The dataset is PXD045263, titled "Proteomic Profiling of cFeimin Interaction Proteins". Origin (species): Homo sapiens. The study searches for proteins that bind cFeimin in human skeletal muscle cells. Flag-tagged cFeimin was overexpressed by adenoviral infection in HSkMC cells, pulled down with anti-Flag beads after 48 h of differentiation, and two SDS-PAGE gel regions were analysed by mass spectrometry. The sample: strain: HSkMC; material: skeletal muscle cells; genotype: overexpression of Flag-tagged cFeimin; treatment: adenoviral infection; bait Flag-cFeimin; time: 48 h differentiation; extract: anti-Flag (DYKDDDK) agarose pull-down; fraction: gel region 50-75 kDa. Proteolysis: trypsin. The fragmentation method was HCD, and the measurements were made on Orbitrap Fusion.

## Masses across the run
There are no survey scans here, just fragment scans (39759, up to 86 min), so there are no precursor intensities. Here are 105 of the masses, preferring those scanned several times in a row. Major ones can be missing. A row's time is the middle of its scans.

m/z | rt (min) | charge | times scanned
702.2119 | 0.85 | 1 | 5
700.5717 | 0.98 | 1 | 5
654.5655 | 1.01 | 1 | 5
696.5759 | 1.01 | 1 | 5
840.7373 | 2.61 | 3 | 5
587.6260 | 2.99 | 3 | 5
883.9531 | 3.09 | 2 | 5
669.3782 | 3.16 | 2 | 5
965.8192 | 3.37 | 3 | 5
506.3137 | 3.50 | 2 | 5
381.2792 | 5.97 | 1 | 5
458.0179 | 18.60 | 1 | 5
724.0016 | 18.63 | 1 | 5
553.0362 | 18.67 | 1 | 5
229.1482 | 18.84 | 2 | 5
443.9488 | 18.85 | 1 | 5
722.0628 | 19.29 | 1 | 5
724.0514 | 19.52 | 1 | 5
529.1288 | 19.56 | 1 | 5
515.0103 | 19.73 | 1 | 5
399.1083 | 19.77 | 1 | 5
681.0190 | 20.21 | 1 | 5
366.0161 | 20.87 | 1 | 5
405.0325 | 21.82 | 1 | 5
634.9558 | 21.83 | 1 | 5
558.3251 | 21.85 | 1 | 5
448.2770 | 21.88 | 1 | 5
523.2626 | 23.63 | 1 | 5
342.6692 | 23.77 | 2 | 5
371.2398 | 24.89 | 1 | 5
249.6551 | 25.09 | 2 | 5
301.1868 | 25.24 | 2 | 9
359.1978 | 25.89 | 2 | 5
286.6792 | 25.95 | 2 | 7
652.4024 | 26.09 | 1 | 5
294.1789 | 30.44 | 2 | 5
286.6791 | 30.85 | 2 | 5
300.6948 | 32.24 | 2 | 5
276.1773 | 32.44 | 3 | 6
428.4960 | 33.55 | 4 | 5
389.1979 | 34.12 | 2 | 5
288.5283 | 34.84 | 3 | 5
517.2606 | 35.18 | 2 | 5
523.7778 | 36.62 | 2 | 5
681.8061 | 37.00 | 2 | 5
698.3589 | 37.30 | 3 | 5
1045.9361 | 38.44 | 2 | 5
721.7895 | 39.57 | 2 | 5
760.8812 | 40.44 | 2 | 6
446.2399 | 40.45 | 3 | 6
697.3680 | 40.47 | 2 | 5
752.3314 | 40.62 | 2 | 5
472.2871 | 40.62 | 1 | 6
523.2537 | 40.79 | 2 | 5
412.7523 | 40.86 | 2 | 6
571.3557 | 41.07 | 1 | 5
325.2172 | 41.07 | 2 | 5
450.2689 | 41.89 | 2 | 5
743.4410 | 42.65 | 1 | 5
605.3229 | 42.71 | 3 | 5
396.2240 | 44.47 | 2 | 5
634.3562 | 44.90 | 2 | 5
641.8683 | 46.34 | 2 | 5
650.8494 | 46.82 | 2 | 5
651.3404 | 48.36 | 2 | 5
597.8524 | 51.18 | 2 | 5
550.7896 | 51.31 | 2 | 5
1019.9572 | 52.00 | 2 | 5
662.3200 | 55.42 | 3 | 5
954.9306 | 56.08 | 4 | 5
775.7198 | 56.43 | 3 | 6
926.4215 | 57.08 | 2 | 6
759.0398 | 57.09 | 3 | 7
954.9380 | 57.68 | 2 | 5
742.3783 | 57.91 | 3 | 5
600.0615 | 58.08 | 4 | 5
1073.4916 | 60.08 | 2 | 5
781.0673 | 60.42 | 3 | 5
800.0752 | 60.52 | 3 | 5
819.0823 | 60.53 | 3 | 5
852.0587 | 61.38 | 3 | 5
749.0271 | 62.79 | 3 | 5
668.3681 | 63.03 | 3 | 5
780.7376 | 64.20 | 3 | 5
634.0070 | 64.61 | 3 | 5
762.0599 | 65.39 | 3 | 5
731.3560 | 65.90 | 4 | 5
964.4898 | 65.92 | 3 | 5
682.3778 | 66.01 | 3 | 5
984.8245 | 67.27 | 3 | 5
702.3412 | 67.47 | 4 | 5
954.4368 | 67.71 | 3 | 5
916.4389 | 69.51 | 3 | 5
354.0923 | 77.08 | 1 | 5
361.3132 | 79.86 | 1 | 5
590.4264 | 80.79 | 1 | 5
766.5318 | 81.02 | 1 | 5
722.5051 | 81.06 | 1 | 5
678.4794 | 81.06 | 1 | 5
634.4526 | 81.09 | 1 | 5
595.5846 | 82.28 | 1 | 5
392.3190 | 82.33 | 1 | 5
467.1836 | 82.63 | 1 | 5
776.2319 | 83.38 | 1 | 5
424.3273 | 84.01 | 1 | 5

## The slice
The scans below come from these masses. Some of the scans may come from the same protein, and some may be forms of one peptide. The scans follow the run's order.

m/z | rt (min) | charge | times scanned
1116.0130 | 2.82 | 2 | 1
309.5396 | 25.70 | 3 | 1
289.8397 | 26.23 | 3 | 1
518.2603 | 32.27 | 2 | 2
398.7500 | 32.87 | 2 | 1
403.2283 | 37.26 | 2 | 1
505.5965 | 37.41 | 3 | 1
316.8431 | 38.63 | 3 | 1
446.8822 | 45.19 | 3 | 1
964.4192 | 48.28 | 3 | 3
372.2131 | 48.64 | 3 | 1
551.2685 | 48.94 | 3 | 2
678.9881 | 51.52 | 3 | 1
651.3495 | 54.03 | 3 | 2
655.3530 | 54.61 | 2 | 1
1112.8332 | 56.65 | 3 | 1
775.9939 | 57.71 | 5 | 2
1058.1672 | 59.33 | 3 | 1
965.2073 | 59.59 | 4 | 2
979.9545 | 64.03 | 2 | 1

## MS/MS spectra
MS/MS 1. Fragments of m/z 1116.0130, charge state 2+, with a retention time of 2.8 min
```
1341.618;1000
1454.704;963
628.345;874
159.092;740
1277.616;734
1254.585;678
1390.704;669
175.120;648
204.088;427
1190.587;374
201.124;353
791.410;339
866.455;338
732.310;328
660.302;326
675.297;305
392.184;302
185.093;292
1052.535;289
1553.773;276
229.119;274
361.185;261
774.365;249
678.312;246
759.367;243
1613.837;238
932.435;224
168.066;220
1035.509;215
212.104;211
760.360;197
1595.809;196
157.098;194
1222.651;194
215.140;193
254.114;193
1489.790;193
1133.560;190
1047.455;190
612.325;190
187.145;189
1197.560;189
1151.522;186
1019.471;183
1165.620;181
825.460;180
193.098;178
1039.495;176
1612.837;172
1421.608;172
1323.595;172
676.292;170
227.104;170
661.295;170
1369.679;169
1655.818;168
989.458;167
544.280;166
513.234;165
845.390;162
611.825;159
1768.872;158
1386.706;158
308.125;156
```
Identified fragments: -
Candidate peptides: no reliable match

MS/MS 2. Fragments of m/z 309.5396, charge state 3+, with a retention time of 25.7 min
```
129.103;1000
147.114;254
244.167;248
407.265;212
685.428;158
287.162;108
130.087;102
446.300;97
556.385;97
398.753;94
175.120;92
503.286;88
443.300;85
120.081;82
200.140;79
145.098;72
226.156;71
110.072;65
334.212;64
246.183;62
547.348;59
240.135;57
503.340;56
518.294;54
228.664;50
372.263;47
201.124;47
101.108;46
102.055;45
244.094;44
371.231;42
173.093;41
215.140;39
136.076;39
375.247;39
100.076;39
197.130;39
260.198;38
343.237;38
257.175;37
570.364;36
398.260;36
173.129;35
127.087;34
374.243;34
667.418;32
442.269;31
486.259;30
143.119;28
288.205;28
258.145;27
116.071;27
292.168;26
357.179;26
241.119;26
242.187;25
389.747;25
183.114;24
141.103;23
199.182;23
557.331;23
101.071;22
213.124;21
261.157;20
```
Identified fragments: y1 at 147.114; y2 at 244.167; y3 at 372.263; y4 at 443.300; y5 at 556.385; y6 at 685.428; y7++ at 407.265; b2 at 242.187; b3 at 371.231; y1-H2O at 129.103; y1-NH3 at 130.087; y2-H2O at 226.156; y6-H2O at 667.418; y6-H2O++ at 334.212; y7-H2O++ at 398.260; y7-NH3++ at 398.753; a3 at 343.237; internal KEIA at 442.269; K immonium at 101.108; E immonium at 102.055
Candidate peptides:
#1 IKEIAKPK	99%
From: Prolyl 4-hydroxylase subunit alpha-2 (P4HA2, O15460)

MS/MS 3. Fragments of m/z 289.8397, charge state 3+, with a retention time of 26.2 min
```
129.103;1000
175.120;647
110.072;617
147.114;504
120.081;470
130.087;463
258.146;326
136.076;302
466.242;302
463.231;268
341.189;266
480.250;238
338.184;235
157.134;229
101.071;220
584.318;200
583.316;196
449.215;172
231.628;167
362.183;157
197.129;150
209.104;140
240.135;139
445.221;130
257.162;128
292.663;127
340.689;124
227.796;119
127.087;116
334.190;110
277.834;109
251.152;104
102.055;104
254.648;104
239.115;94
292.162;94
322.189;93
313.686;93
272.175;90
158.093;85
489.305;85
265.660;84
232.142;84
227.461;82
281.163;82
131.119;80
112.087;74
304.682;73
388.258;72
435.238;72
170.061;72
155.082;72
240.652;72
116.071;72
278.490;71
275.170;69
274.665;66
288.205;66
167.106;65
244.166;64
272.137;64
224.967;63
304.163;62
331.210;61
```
Identified fragments: y1 at 147.114; y2 at 275.170; y3 at 388.258; y4 at 489.305; y5++ at 313.686; y1-H2O at 129.103; y1-NH3 at 130.087; y2-H2O at 257.162; y2-NH3 at 258.146; y5-H2O++ at 304.682; b3-NH3 at 362.183; b4-NH3 at 463.231; b4-H2O++ at 231.628; a1 at 101.071; H immonium at 110.072
Candidate peptides:
#1 QLHTLQK	99%
From: Serine/threonine-protein kinase TAO3 (TAOK3, Q9H2K8)

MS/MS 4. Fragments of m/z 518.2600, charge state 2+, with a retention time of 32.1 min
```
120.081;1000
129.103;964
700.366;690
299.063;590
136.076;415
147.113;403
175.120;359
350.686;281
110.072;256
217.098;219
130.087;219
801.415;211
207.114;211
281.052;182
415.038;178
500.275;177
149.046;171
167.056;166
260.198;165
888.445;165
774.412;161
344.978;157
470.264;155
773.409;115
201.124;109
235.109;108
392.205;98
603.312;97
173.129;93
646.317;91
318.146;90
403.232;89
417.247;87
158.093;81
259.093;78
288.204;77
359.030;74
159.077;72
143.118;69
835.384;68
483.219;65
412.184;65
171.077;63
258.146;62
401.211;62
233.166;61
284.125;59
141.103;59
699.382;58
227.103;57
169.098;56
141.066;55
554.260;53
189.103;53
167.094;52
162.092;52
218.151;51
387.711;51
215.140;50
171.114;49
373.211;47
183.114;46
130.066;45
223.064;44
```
Identified fragments: y1 at 147.113; y2 at 218.151; y4 at 417.247; y5 at 603.312; y6 at 700.366; y6++ at 350.686; y7 at 801.415; y7++ at 401.211; y8 at 888.445; b2 at 235.109; y1-H2O at 129.103; y1-NH3 at 130.087; y2-NH3 at 201.124; y7-H2O++ at 392.205; b2-H2O at 217.098; b3-H2O at 318.146; a2 at 207.114; internal PE[+57.0215]Q at 412.184; internal PE[+57.0215]QA at 483.219; internal PE[+57.0215]QAA at 554.260; F immonium at 120.081
Candidate peptides:
#1 FSTPE[+57.0215]QAAK	90%
From: Heterogeneous nuclear ribonucleoprotein L (HNRNPL, P14866)

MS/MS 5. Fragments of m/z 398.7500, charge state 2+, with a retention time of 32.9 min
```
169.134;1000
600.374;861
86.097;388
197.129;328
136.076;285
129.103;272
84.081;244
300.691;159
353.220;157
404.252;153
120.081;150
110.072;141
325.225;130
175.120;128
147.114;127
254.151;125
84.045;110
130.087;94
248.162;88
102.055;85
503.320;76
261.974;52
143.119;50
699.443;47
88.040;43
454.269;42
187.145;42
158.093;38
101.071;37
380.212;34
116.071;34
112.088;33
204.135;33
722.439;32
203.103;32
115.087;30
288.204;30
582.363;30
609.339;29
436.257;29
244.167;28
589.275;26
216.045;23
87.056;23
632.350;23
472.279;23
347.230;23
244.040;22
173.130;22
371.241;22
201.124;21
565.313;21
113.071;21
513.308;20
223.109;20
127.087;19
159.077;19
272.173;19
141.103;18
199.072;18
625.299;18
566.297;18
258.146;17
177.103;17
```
Identified fragments: y1 at 147.114; y2 at 248.162; y3 at 347.230; y4 at 404.252; y5 at 503.320; y6 at 600.374; y6++ at 300.691; y7 at 699.443; b2 at 197.129; y1-H2O at 129.103; y1-NH3 at 130.087; y6-H2O at 582.363; a2 at 169.134; internal VT-CO at 173.130; internal VT at 201.124; internal PVG at 254.151; internal GVT at 258.146; internal VPVG at 353.220; internal PVGVT at 454.269; K-NH3 immonium at 84.081
Candidate peptides:
#1 PVPVGVTK	99%
From: ATP-dependent RNA helicase A (DHX9, Q08211)

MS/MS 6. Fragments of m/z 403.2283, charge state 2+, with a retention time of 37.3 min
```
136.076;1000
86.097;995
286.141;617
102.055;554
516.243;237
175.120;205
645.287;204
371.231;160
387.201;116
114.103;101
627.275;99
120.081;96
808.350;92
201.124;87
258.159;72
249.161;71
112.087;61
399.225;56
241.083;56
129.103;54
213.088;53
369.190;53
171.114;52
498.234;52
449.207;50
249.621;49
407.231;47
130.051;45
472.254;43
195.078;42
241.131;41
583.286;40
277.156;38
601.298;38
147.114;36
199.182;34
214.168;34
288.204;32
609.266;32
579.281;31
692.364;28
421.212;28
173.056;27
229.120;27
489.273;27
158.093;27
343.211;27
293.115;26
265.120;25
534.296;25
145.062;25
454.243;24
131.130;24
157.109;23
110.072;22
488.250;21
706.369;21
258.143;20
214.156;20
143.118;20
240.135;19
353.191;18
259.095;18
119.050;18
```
Identified fragments: -
Candidate peptides: unknown

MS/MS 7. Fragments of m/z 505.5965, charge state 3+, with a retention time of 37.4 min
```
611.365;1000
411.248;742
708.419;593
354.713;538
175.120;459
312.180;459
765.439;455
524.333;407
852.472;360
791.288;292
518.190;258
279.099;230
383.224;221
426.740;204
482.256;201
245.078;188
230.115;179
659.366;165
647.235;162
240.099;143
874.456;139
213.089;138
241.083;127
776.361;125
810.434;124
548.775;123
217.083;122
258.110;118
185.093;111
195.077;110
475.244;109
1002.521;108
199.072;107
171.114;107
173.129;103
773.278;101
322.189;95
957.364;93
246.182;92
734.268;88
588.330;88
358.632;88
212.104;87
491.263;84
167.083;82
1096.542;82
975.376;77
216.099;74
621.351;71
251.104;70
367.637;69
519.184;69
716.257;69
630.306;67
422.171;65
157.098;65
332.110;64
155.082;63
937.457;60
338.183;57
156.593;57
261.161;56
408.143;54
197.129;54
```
Identified fragments: y1 at 175.120; y2 at 338.183; y3 at 475.244; y4 at 588.330; y5 at 659.366; y7 at 874.456; y8 at 1002.521; a2 at 171.114
Candidate peptides:
#1 PTQSVQSQALHYR	80%
From: Serine/threonine-protein kinase TAO3 (TAOK3, Q9H2K8), if the peptide is right

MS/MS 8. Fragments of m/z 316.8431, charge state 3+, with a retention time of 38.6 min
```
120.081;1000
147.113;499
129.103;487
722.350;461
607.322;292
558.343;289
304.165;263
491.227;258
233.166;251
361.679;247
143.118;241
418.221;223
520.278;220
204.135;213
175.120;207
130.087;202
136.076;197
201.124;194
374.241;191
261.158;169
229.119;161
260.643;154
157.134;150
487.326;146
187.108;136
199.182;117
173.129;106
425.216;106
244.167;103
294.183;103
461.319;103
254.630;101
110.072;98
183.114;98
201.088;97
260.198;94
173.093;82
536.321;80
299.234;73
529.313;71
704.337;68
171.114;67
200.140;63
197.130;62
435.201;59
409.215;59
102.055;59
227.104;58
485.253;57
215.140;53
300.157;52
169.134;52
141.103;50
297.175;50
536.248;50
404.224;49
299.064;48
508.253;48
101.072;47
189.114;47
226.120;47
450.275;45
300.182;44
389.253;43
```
Identified fragments: y1 at 175.120; y4 at 607.322; y4++ at 304.165; y5 at 722.350; y5++ at 361.679; y6++ at 418.221; y5-H2O at 704.337; y6-H2O++ at 409.215; a2 at 199.182; F immonium at 120.081
Candidate peptides:
#1 LLDD[+57.0215]LFR	50%
From: Apoptotic chromatin condensation inducer in the nucleus (ACIN1, Q9UKV3), if the peptide is right

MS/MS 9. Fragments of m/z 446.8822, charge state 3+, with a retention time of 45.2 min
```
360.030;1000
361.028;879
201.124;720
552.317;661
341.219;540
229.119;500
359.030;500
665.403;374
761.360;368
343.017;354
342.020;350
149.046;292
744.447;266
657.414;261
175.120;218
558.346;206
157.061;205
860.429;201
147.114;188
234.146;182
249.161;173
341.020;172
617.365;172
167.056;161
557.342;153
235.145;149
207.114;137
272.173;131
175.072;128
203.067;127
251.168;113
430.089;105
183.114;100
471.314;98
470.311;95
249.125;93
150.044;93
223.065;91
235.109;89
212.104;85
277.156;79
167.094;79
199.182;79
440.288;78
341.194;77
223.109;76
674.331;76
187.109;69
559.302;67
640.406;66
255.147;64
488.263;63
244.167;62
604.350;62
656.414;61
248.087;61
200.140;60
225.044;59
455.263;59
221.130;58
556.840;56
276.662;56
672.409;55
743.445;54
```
Identified fragments: y1 at 147.114; y2 at 341.194; y3 at 488.263; y4 at 559.302; y5 at 674.331; y6 at 761.360; y7 at 860.429; b2 at 203.067; a2 at 175.072
Candidate peptides:
#1 SDLYVSDAFH[+57.0215]K	40%
From: Antithrombin-III (SERPINC1, P41361, Bos taurus), a common contaminant, if the peptide is right

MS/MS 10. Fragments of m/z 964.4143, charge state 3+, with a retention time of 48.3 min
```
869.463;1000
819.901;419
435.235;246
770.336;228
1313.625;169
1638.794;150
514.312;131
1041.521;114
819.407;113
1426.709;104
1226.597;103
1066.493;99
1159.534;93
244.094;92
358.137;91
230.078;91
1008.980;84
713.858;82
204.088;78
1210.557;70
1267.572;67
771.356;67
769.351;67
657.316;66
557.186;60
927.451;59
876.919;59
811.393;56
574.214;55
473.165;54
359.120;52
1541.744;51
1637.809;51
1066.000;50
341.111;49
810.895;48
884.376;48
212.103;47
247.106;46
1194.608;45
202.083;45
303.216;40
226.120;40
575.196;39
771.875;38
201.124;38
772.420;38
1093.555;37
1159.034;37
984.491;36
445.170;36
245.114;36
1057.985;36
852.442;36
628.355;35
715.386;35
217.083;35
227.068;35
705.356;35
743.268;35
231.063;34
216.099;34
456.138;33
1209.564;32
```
Identified fragments: y2 at 303.216; y4 at 514.312; y5 at 628.355; y6 at 715.386; y8 at 869.463; y8++ at 435.235; y9 at 984.491; y10 at 1041.521; y12 at 1226.597; y13 at 1313.625; y13++ at 657.316; y14 at 1426.709; y14++ at 713.858; y15 at 1541.744; y16 at 1638.794; y16++ at 819.901; y17++ at 876.919; y18++ at 927.451; y19++ at 1008.980; y20++ at 1066.493; y21++ at 1159.534; y23++ at 1267.572; b2 at 230.078; b3 at 358.137; b4 at 473.165; b5 at 574.214; y8-NH3 at 852.442; y12-NH3 at 1209.564; y16-H2O++ at 810.895; y16-NH3++ at 811.393; y20-NH3++ at 1057.985; b3-NH3 at 341.111; b4-NH3 at 456.138; b5-NH3 at 557.186; b6-NH3 at 743.268; a2 at 202.083; a4 at 445.170; internal LS at 201.124; internal NP at 212.103; internal TN at 216.099; internal DT at 217.083; internal DQ at 244.094; internal DQD at 359.120
Candidate peptides:
#1 NDQDTWDYTNPN[+0.9840]LSGQGDPGSNPNKR	95%
From: Heterogeneous nuclear ribonucleoprotein L (HNRNPL, P14866)

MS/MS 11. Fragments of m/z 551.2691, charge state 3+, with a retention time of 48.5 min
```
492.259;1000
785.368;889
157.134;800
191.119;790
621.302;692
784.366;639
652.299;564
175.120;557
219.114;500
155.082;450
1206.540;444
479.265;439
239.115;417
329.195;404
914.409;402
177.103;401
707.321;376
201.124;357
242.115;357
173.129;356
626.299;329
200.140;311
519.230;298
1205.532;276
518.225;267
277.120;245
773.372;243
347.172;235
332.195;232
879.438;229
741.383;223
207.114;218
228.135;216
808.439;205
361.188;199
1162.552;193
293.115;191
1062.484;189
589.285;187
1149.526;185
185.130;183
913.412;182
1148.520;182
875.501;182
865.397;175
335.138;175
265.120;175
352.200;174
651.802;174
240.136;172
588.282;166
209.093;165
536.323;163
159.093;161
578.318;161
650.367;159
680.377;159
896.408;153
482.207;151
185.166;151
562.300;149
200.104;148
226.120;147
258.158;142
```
Identified fragments: y3 at 332.195; y4 at 479.265; y4++ at 240.136; y5 at 626.299; y6 at 773.372; b2 at 185.130; b5 at 536.323; b6 at 650.367; b8 at 879.438; y5-CH4SO at 562.300; b11-H2O++ at 651.802; b11-NH3++ at 652.299; a2 at 157.134
Candidate peptides:
#1 AITHLNNN[+0.9840]FM[+15.9949]FGQK	65%
#2 AITHLNN[+0.9840]NFM[+15.9949]FGQK	35%
The fragments leave the site open.
From: Heterogeneous nuclear ribonucleoprotein L (HNRNPL, P14866)

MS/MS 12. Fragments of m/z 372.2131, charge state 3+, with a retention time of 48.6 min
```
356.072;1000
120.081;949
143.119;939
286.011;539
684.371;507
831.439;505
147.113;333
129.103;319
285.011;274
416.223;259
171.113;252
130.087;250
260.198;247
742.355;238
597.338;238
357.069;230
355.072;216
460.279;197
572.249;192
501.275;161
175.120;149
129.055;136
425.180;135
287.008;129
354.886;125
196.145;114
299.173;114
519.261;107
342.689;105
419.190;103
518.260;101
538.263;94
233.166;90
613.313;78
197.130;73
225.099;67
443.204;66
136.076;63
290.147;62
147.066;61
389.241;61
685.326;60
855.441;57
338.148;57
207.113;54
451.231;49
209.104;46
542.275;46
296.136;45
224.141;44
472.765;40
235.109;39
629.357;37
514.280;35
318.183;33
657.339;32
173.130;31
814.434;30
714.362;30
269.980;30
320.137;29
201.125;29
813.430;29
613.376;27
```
Identified fragments: y1 at 147.113; y2 at 260.198; y3 at 389.241; y4 at 460.279; y5 at 597.338; y5++ at 299.173; y6 at 684.371; y6++ at 342.689; y7 at 831.439; y7++ at 416.223; y8++ at 472.765; y9++ at 501.275; b2 at 171.113; b8 at 855.441; y1-H2O at 129.103; y1-NH3 at 130.087; y7-H2O at 813.430; a2 at 143.119; internal FS-CO at 207.113; internal HA at 209.104; internal SH at 225.099; internal FS at 235.109; internal SHA at 296.136; internal GLF at 318.183; internal HAE-H2O at 320.137; internal HAE at 338.148; internal SHAE at 425.180; internal FSHA at 443.204; internal HAEI at 451.231; F immonium at 120.081; y7-H2O 13C at 814.434
Candidate peptides:
#1 IGLFSHAEIK	99%
From: U3 small nucleolar RNA-associated protein 6 homolog (UTP6, Q9NYH9)

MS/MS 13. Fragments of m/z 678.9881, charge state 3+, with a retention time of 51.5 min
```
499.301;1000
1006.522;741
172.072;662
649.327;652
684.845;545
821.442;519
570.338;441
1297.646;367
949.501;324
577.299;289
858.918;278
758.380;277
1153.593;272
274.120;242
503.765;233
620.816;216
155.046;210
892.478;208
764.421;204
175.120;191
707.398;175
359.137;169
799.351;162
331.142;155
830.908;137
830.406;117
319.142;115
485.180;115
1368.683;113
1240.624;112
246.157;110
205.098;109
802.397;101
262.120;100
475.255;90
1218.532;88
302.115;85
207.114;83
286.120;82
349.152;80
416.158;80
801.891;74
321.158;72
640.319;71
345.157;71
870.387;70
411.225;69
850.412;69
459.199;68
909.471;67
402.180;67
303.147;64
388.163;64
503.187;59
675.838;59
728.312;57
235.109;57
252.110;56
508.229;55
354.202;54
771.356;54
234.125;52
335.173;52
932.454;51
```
Identified fragments: y1 at 175.120; y2 at 246.157; y5 at 499.301; y6 at 570.338; y7 at 707.398; y7++ at 354.202; y8 at 764.421; y9 at 821.442; y9++ at 411.225; y10 at 892.478; y11 at 949.501; y11++ at 475.255; y12 at 1006.522; y12++ at 503.765; y13 at 1153.593; y13++ at 577.299; y14 at 1240.624; y14++ at 620.816; y15 at 1297.646; y15++ at 649.327; y16 at 1368.683; y16++ at 684.845; y17++ at 758.380; y18++ at 801.891; y19++ at 830.406; y20++ at 858.918; y21++ at 932.454; b2 at 172.072; b3 at 319.142; y15-H2O++ at 640.319; y16-H2O++ at 675.838; y20-NH3++ at 850.412; b2-NH3 at 155.046; b3-NH3 at 302.115; b4-NH3 at 359.137; b5-NH3 at 416.158; b6-NH3 at 503.187; internal FG at 205.098; internal SF-CO at 207.114; internal NF-CO at 234.125; internal SF at 235.109; internal GGH at 252.110; internal NF at 262.120; internal FGGS at 349.152; y18++ 13C at 802.397; y19++ 13C at 830.908
Candidate peptides:
#1 GNFGGSFAGSFGGAGGHAPGVAR	99%
From: Heterogeneous nuclear ribonucleoprotein M (HNRNPM, P52272)

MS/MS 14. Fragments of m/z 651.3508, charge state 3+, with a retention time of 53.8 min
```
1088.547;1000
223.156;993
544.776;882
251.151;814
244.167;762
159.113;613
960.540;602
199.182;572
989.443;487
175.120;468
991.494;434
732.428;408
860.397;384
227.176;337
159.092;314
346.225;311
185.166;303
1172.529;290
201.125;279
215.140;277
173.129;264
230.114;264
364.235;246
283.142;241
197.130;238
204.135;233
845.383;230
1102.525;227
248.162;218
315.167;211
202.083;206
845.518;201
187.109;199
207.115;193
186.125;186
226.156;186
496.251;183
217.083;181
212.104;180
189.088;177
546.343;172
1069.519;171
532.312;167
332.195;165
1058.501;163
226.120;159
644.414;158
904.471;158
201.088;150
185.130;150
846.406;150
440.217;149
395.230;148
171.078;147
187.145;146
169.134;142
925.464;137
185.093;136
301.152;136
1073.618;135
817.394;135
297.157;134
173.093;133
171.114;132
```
Identified fragments: y2 at 244.167; y8 at 991.494; y8++ at 496.251; y9 at 1088.547; y9++ at 544.776; b2 at 251.151; b3 at 364.235; y2-H2O at 226.156; b3-H2O at 346.225; b5-H2O at 546.343; a2 at 223.156; internal DGK at 301.152; W immonium at 159.092
Candidate peptides:
#1 HIITVDGKPPTWSEFPK	90%
From: Fatty acid CoA ligase Acsl3 (ACSL3, O95573)

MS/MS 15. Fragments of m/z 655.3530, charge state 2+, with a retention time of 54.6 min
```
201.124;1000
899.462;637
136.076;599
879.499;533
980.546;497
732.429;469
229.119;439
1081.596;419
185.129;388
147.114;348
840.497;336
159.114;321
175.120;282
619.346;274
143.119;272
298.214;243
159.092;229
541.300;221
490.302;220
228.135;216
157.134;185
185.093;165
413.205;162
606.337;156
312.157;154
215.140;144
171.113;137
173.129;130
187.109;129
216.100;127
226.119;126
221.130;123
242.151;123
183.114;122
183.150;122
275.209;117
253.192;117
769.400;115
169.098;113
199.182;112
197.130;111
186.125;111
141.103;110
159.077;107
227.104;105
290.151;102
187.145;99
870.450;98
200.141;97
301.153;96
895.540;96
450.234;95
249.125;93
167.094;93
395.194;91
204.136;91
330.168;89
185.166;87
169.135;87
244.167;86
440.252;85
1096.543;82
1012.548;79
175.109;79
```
Identified fragments: y1 at 147.114; y2 at 275.209; y4 at 490.302; y5 at 619.346; y6 at 732.429; y7 at 879.499; y7++ at 440.252; y8 at 980.546; y9 at 1081.596; y9++ at 541.300; b2 at 229.119; b3 at 330.168; b3-H2O at 312.157; b4-H2O at 413.205; a2 at 201.124
Candidate peptides:
#1 DLTTFLESQKK	99%
From: Serine/threonine-protein kinase TAO3 (TAOK3, Q9H2K8)

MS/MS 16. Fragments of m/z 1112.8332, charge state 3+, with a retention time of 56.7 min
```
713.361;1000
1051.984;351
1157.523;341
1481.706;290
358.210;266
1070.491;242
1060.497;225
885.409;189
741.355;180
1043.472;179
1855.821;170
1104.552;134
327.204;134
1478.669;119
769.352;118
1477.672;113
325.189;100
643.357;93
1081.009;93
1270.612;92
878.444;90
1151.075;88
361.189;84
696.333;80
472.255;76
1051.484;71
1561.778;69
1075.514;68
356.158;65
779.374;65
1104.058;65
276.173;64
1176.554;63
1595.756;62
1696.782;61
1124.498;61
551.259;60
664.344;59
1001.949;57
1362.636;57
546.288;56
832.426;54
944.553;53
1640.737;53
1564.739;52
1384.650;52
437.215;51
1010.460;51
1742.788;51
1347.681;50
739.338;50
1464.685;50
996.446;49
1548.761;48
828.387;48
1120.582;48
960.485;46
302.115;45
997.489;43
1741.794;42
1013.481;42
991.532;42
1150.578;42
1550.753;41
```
Identified fragments: y3 at 358.210; y4 at 472.255; y7 at 713.361; y8 at 828.387; y9 at 885.409; y10 at 1013.481; y11 at 1070.491; y12 at 1157.523; y13 at 1270.612; y14 at 1384.650; y15 at 1481.706; y15++ at 741.355; y16 at 1595.756; y17 at 1696.782; b3 at 327.204; b7 at 832.426; b8 at 960.485; b9 at 1075.514; b10 at 1176.554; b11 at 1362.636; b12 at 1477.672; b12++ at 739.338; b13 at 1640.737; b14 at 1741.794; b15 at 1855.821; y7-NH3 at 696.333; y10-NH3 at 996.446; y15-NH3 at 1464.685; internal FK at 276.173; internal WD at 302.115; internal PNL at 325.189; internal PGSN at 356.158; internal NVF at 361.189; b12 13C at 1478.669; b14 13C at 1742.788
Candidate peptides:
#1 LNVFKN[+0.9840]DQDTWDYTNPNLSGQGDPGSNPNK	90%
From: Heterogeneous nuclear ribonucleoprotein L (HNRNPL, P14866)

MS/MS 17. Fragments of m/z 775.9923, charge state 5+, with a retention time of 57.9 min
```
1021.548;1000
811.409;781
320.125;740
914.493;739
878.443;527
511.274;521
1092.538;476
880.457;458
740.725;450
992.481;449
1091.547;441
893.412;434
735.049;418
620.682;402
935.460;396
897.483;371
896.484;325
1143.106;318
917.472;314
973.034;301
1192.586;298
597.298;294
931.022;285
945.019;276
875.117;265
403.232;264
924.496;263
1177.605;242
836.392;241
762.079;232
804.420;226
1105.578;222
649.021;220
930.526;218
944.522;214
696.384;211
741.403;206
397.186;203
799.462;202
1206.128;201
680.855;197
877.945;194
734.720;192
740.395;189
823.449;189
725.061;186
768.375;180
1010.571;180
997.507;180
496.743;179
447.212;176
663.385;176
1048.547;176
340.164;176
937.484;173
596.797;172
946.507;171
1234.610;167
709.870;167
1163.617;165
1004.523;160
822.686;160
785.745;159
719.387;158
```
Identified fragments: y6 at 696.384; y7 at 811.409; y8 at 924.496; y9 at 1021.548; y9++ at 511.274; y13++ at 680.855; b3 at 320.125; b16++ at 937.484; y9-NH3 at 1004.523; internal PGGQ at 340.164
Candidate peptides:
#1 GDFFPPERPQQLPH[+57.0215]GLGGIGMGLGPGGQPIDANHLNK	20%
#2 GDFFPPE[+57.0215]RPQQLPHGLGGIGMGLGPGGQPIDANHLNK	5%
The fragments leave the site open.
From: Heterogeneous nuclear ribonucleoprotein M (HNRNPM, P52272), if the peptide is right

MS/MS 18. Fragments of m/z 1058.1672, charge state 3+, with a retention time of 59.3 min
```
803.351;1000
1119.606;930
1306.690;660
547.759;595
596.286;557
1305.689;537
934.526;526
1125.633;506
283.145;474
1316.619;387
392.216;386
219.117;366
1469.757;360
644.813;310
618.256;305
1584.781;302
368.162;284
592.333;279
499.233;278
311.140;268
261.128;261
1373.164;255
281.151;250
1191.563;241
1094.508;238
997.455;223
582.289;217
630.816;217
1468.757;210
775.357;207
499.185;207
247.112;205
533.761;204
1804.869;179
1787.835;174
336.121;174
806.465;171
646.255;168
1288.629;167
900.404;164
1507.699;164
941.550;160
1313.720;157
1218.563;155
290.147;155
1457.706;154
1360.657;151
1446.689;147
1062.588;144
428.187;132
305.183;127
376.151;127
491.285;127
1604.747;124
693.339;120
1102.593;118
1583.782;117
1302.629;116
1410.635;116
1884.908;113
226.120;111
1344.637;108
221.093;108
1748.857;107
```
Identified fragments: y2 at 281.151; y3 at 428.187; y16 at 1787.835; y17 at 1884.908; b2 at 221.093; b7 at 803.351; b8 at 900.404; b9 at 997.455; b9++ at 499.233; b10 at 1094.508; b10++ at 547.759; b11 at 1191.563; b11++ at 596.286; b12 at 1288.629; b12++ at 644.813; b13++ at 693.339; b23++ at 1218.563; b25++ at 1316.619; b26++ at 1373.164; b27++ at 1446.689; a7 at 775.357
Candidate peptides:
#1 YGPQYGHPPPPPPPPEYGPHADSPVLM[+15.9949]VY	90%
From: Heterogeneous nuclear ribonucleoprotein L (HNRNPL, P14866)

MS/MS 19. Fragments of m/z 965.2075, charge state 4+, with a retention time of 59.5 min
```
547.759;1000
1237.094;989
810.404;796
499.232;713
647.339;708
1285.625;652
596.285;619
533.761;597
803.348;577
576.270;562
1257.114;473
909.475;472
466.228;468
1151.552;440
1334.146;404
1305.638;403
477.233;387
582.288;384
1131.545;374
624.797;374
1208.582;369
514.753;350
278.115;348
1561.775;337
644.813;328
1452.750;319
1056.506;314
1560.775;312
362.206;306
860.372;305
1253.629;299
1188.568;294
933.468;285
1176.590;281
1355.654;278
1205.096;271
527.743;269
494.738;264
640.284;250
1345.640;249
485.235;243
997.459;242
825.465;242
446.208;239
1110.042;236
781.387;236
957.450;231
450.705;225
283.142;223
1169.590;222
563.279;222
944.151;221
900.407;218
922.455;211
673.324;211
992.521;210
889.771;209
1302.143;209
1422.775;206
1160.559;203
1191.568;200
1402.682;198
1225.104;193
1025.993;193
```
Identified fragments: y3 at 362.206; y4 at 477.233; y6 at 647.339; y7 at 810.404; y8 at 909.475; y9 at 1056.506; y10 at 1169.590; y13 at 1452.750; y21++ at 1188.568; y22++ at 1237.094; y23++ at 1285.625; y24++ at 1334.146; y24+++ at 889.771; b4 at 446.208; b7 at 803.348; b8 at 900.407; b8++ at 450.705; b9 at 997.459; b9++ at 499.232; b10++ at 547.759; b11 at 1191.568; b11++ at 596.285; b12++ at 644.813; y22-CH4SO++ at 1205.096; y23-CH4SO++ at 1253.629; y24-CH4SO++ at 1302.143; b15-H2O at 1561.775; b15-H2O++ at 781.387; internal GPQ at 283.142
Candidate peptides:
#1 YGPQYGHPPPPPPPPEYGPH[+57.0215]ADSPVLM[+15.9949]VYGLDQSK	45%
#2 YGPQYGHPPPPPPPPE[+57.0215]YGPHADSPVLM[+15.9949]VYGLDQSK	15%
#3 YGPQYGHPPPPPPPPEYGPHAD[+57.0215]SPVLM[+15.9949]VYGLDQSK	10%
The fragments leave the site open.
From: Heterogeneous nuclear ribonucleoprotein L (HNRNPL, P14866), if the peptide is right

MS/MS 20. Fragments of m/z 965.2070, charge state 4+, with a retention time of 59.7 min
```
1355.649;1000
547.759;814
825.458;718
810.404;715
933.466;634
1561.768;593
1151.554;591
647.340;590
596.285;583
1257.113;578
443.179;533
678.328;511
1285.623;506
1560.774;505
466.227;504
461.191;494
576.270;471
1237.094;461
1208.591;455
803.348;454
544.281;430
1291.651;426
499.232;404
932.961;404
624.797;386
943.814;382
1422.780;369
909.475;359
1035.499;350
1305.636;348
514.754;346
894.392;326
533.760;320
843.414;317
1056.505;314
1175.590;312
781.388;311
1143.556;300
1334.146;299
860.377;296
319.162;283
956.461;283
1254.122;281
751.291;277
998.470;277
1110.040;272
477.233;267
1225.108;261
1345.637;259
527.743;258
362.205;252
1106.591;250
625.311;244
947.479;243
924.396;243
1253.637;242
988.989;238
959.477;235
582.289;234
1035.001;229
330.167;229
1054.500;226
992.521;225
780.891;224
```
Identified fragments: y3 at 362.205; y4 at 477.233; y6 at 647.340; y7 at 810.404; y8 at 909.475; y9 at 1056.505; y22++ at 1237.094; y23++ at 1285.623; y24++ at 1334.146; b7 at 803.348; b9++ at 499.232; b10++ at 547.759; b11++ at 596.285; b15-H2O at 1561.768; b15-H2O++ at 781.388
Candidate peptides:
#1 YGPQYGHPPPPPPPPEYGPH[+57.0215]ADSPVLM[+15.9949]VYGLDQSK	15%
#2 YGPQYGH[+57.0215]PPPPPPPPEYGPHADSPVLM[+15.9949]VYGLDQSK	10%
The fragments leave the site open.
From: Heterogeneous nuclear ribonucleoprotein L (HNRNPL, P14866), if the peptide is right

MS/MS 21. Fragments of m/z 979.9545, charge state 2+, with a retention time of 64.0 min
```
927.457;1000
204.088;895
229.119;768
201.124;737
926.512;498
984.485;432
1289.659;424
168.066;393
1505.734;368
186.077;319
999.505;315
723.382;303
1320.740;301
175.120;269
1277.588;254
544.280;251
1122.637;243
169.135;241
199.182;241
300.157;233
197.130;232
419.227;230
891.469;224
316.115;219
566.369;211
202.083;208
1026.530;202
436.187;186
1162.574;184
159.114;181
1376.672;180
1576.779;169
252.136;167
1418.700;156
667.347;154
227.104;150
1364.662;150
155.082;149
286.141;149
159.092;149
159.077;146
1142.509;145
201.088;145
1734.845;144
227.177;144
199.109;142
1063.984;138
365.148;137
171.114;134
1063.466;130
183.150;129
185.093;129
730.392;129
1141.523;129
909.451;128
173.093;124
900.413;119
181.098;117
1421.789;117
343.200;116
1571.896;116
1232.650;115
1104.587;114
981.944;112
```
Identified fragments: y1 at 175.120; y8 at 999.505; y9 at 1162.574; y10 at 1277.588; y11 at 1376.672; b2 at 202.083; b3 at 365.148; b4 at 436.187; y12-H2O at 1505.734; y13-H2O at 1576.779; W immonium at 159.092
Candidate peptides:
#1 [+57.0215]-SGYAFVDYPDQNWAIR	70%
From: Insulin-like growth factor 2 mRNA-binding protein 2 (IGF2BP2, Q9Y6M1), if the peptide is right

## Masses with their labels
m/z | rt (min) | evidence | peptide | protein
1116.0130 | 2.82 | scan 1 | unknown | -
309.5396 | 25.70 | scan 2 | IKEIAKPK | P4HA2
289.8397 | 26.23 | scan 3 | QLHTLQK | TAOK3
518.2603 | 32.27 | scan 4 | FSTPE[+57.0215]QAAK | HNRNPL
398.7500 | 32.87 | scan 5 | PVPVGVTK | DHX9
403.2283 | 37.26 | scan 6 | unknown | -
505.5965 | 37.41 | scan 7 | PTQSVQSQALHYR (uncertain) | TAOK3, if the peptide is right
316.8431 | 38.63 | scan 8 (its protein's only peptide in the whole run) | LLDD[+57.0215]LFR (only a guess) | ACIN1, if the peptide is right (rests on one peptide)
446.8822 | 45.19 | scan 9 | SDLYVSDAFH[+57.0215]K (only a guess) | SERPINC1 of Bos taurus, a contaminant, if the peptide is right
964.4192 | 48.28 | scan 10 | NDQDTWDYTNPN[+0.9840]LSGQGDPGSNPNKR | HNRNPL
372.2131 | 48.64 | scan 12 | IGLFSHAEIK | UTP6
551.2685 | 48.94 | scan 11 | AITHLNNN[+0.9840]FM[+15.9949]FGQK (site uncertain) | HNRNPL
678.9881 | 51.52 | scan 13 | GNFGGSFAGSFGGAGGHAPGVAR | HNRNPM
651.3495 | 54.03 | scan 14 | HIITVDGKPPTWSEFPK | ACSL3
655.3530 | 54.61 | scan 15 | DLTTFLESQKK | TAOK3
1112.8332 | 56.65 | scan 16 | LNVFKN[+0.9840]DQDTWDYTNPNLSGQGDPGSNPNK | HNRNPL
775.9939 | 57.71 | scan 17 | GDFFPPERPQQLPH[+57.0215]GLGGIGMGLGPGGQPIDANHLNK (only a guess) | HNRNPM, if the peptide is right
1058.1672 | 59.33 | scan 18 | YGPQYGHPPPPPPPPEYGPHADSPVLM[+15.9949]VY | HNRNPL
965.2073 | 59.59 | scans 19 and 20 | YGPQYGHPPPPPPPPEYGPH[+57.0215]ADSPVLM[+15.9949]VYGLDQSK (only a guess) | HNRNPL, if the peptide is right
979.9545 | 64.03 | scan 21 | [+57.0215]-SGYAFVDYPDQNWAIR (uncertain) | IGF2BP2, if the peptide is right

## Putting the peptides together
- Scans 3 and 15: 2 peptides of Serine/threonine-protein kinase TAO3 (TAOK3, Q9H2K8). These scans cover residues 544-554 and 663-669 of its 898 residues. Scan 7 may belong here too.
- Scans 4, 10, 11, 16 and 18: 5 peptides of Heterogeneous nuclear ribonucleoprotein L (HNRNPL, P14866). These scans cover residues 273-303, 359-387, 435-448 and 485-493 of its 589 residues. Scans 19 and 20 may belong here too.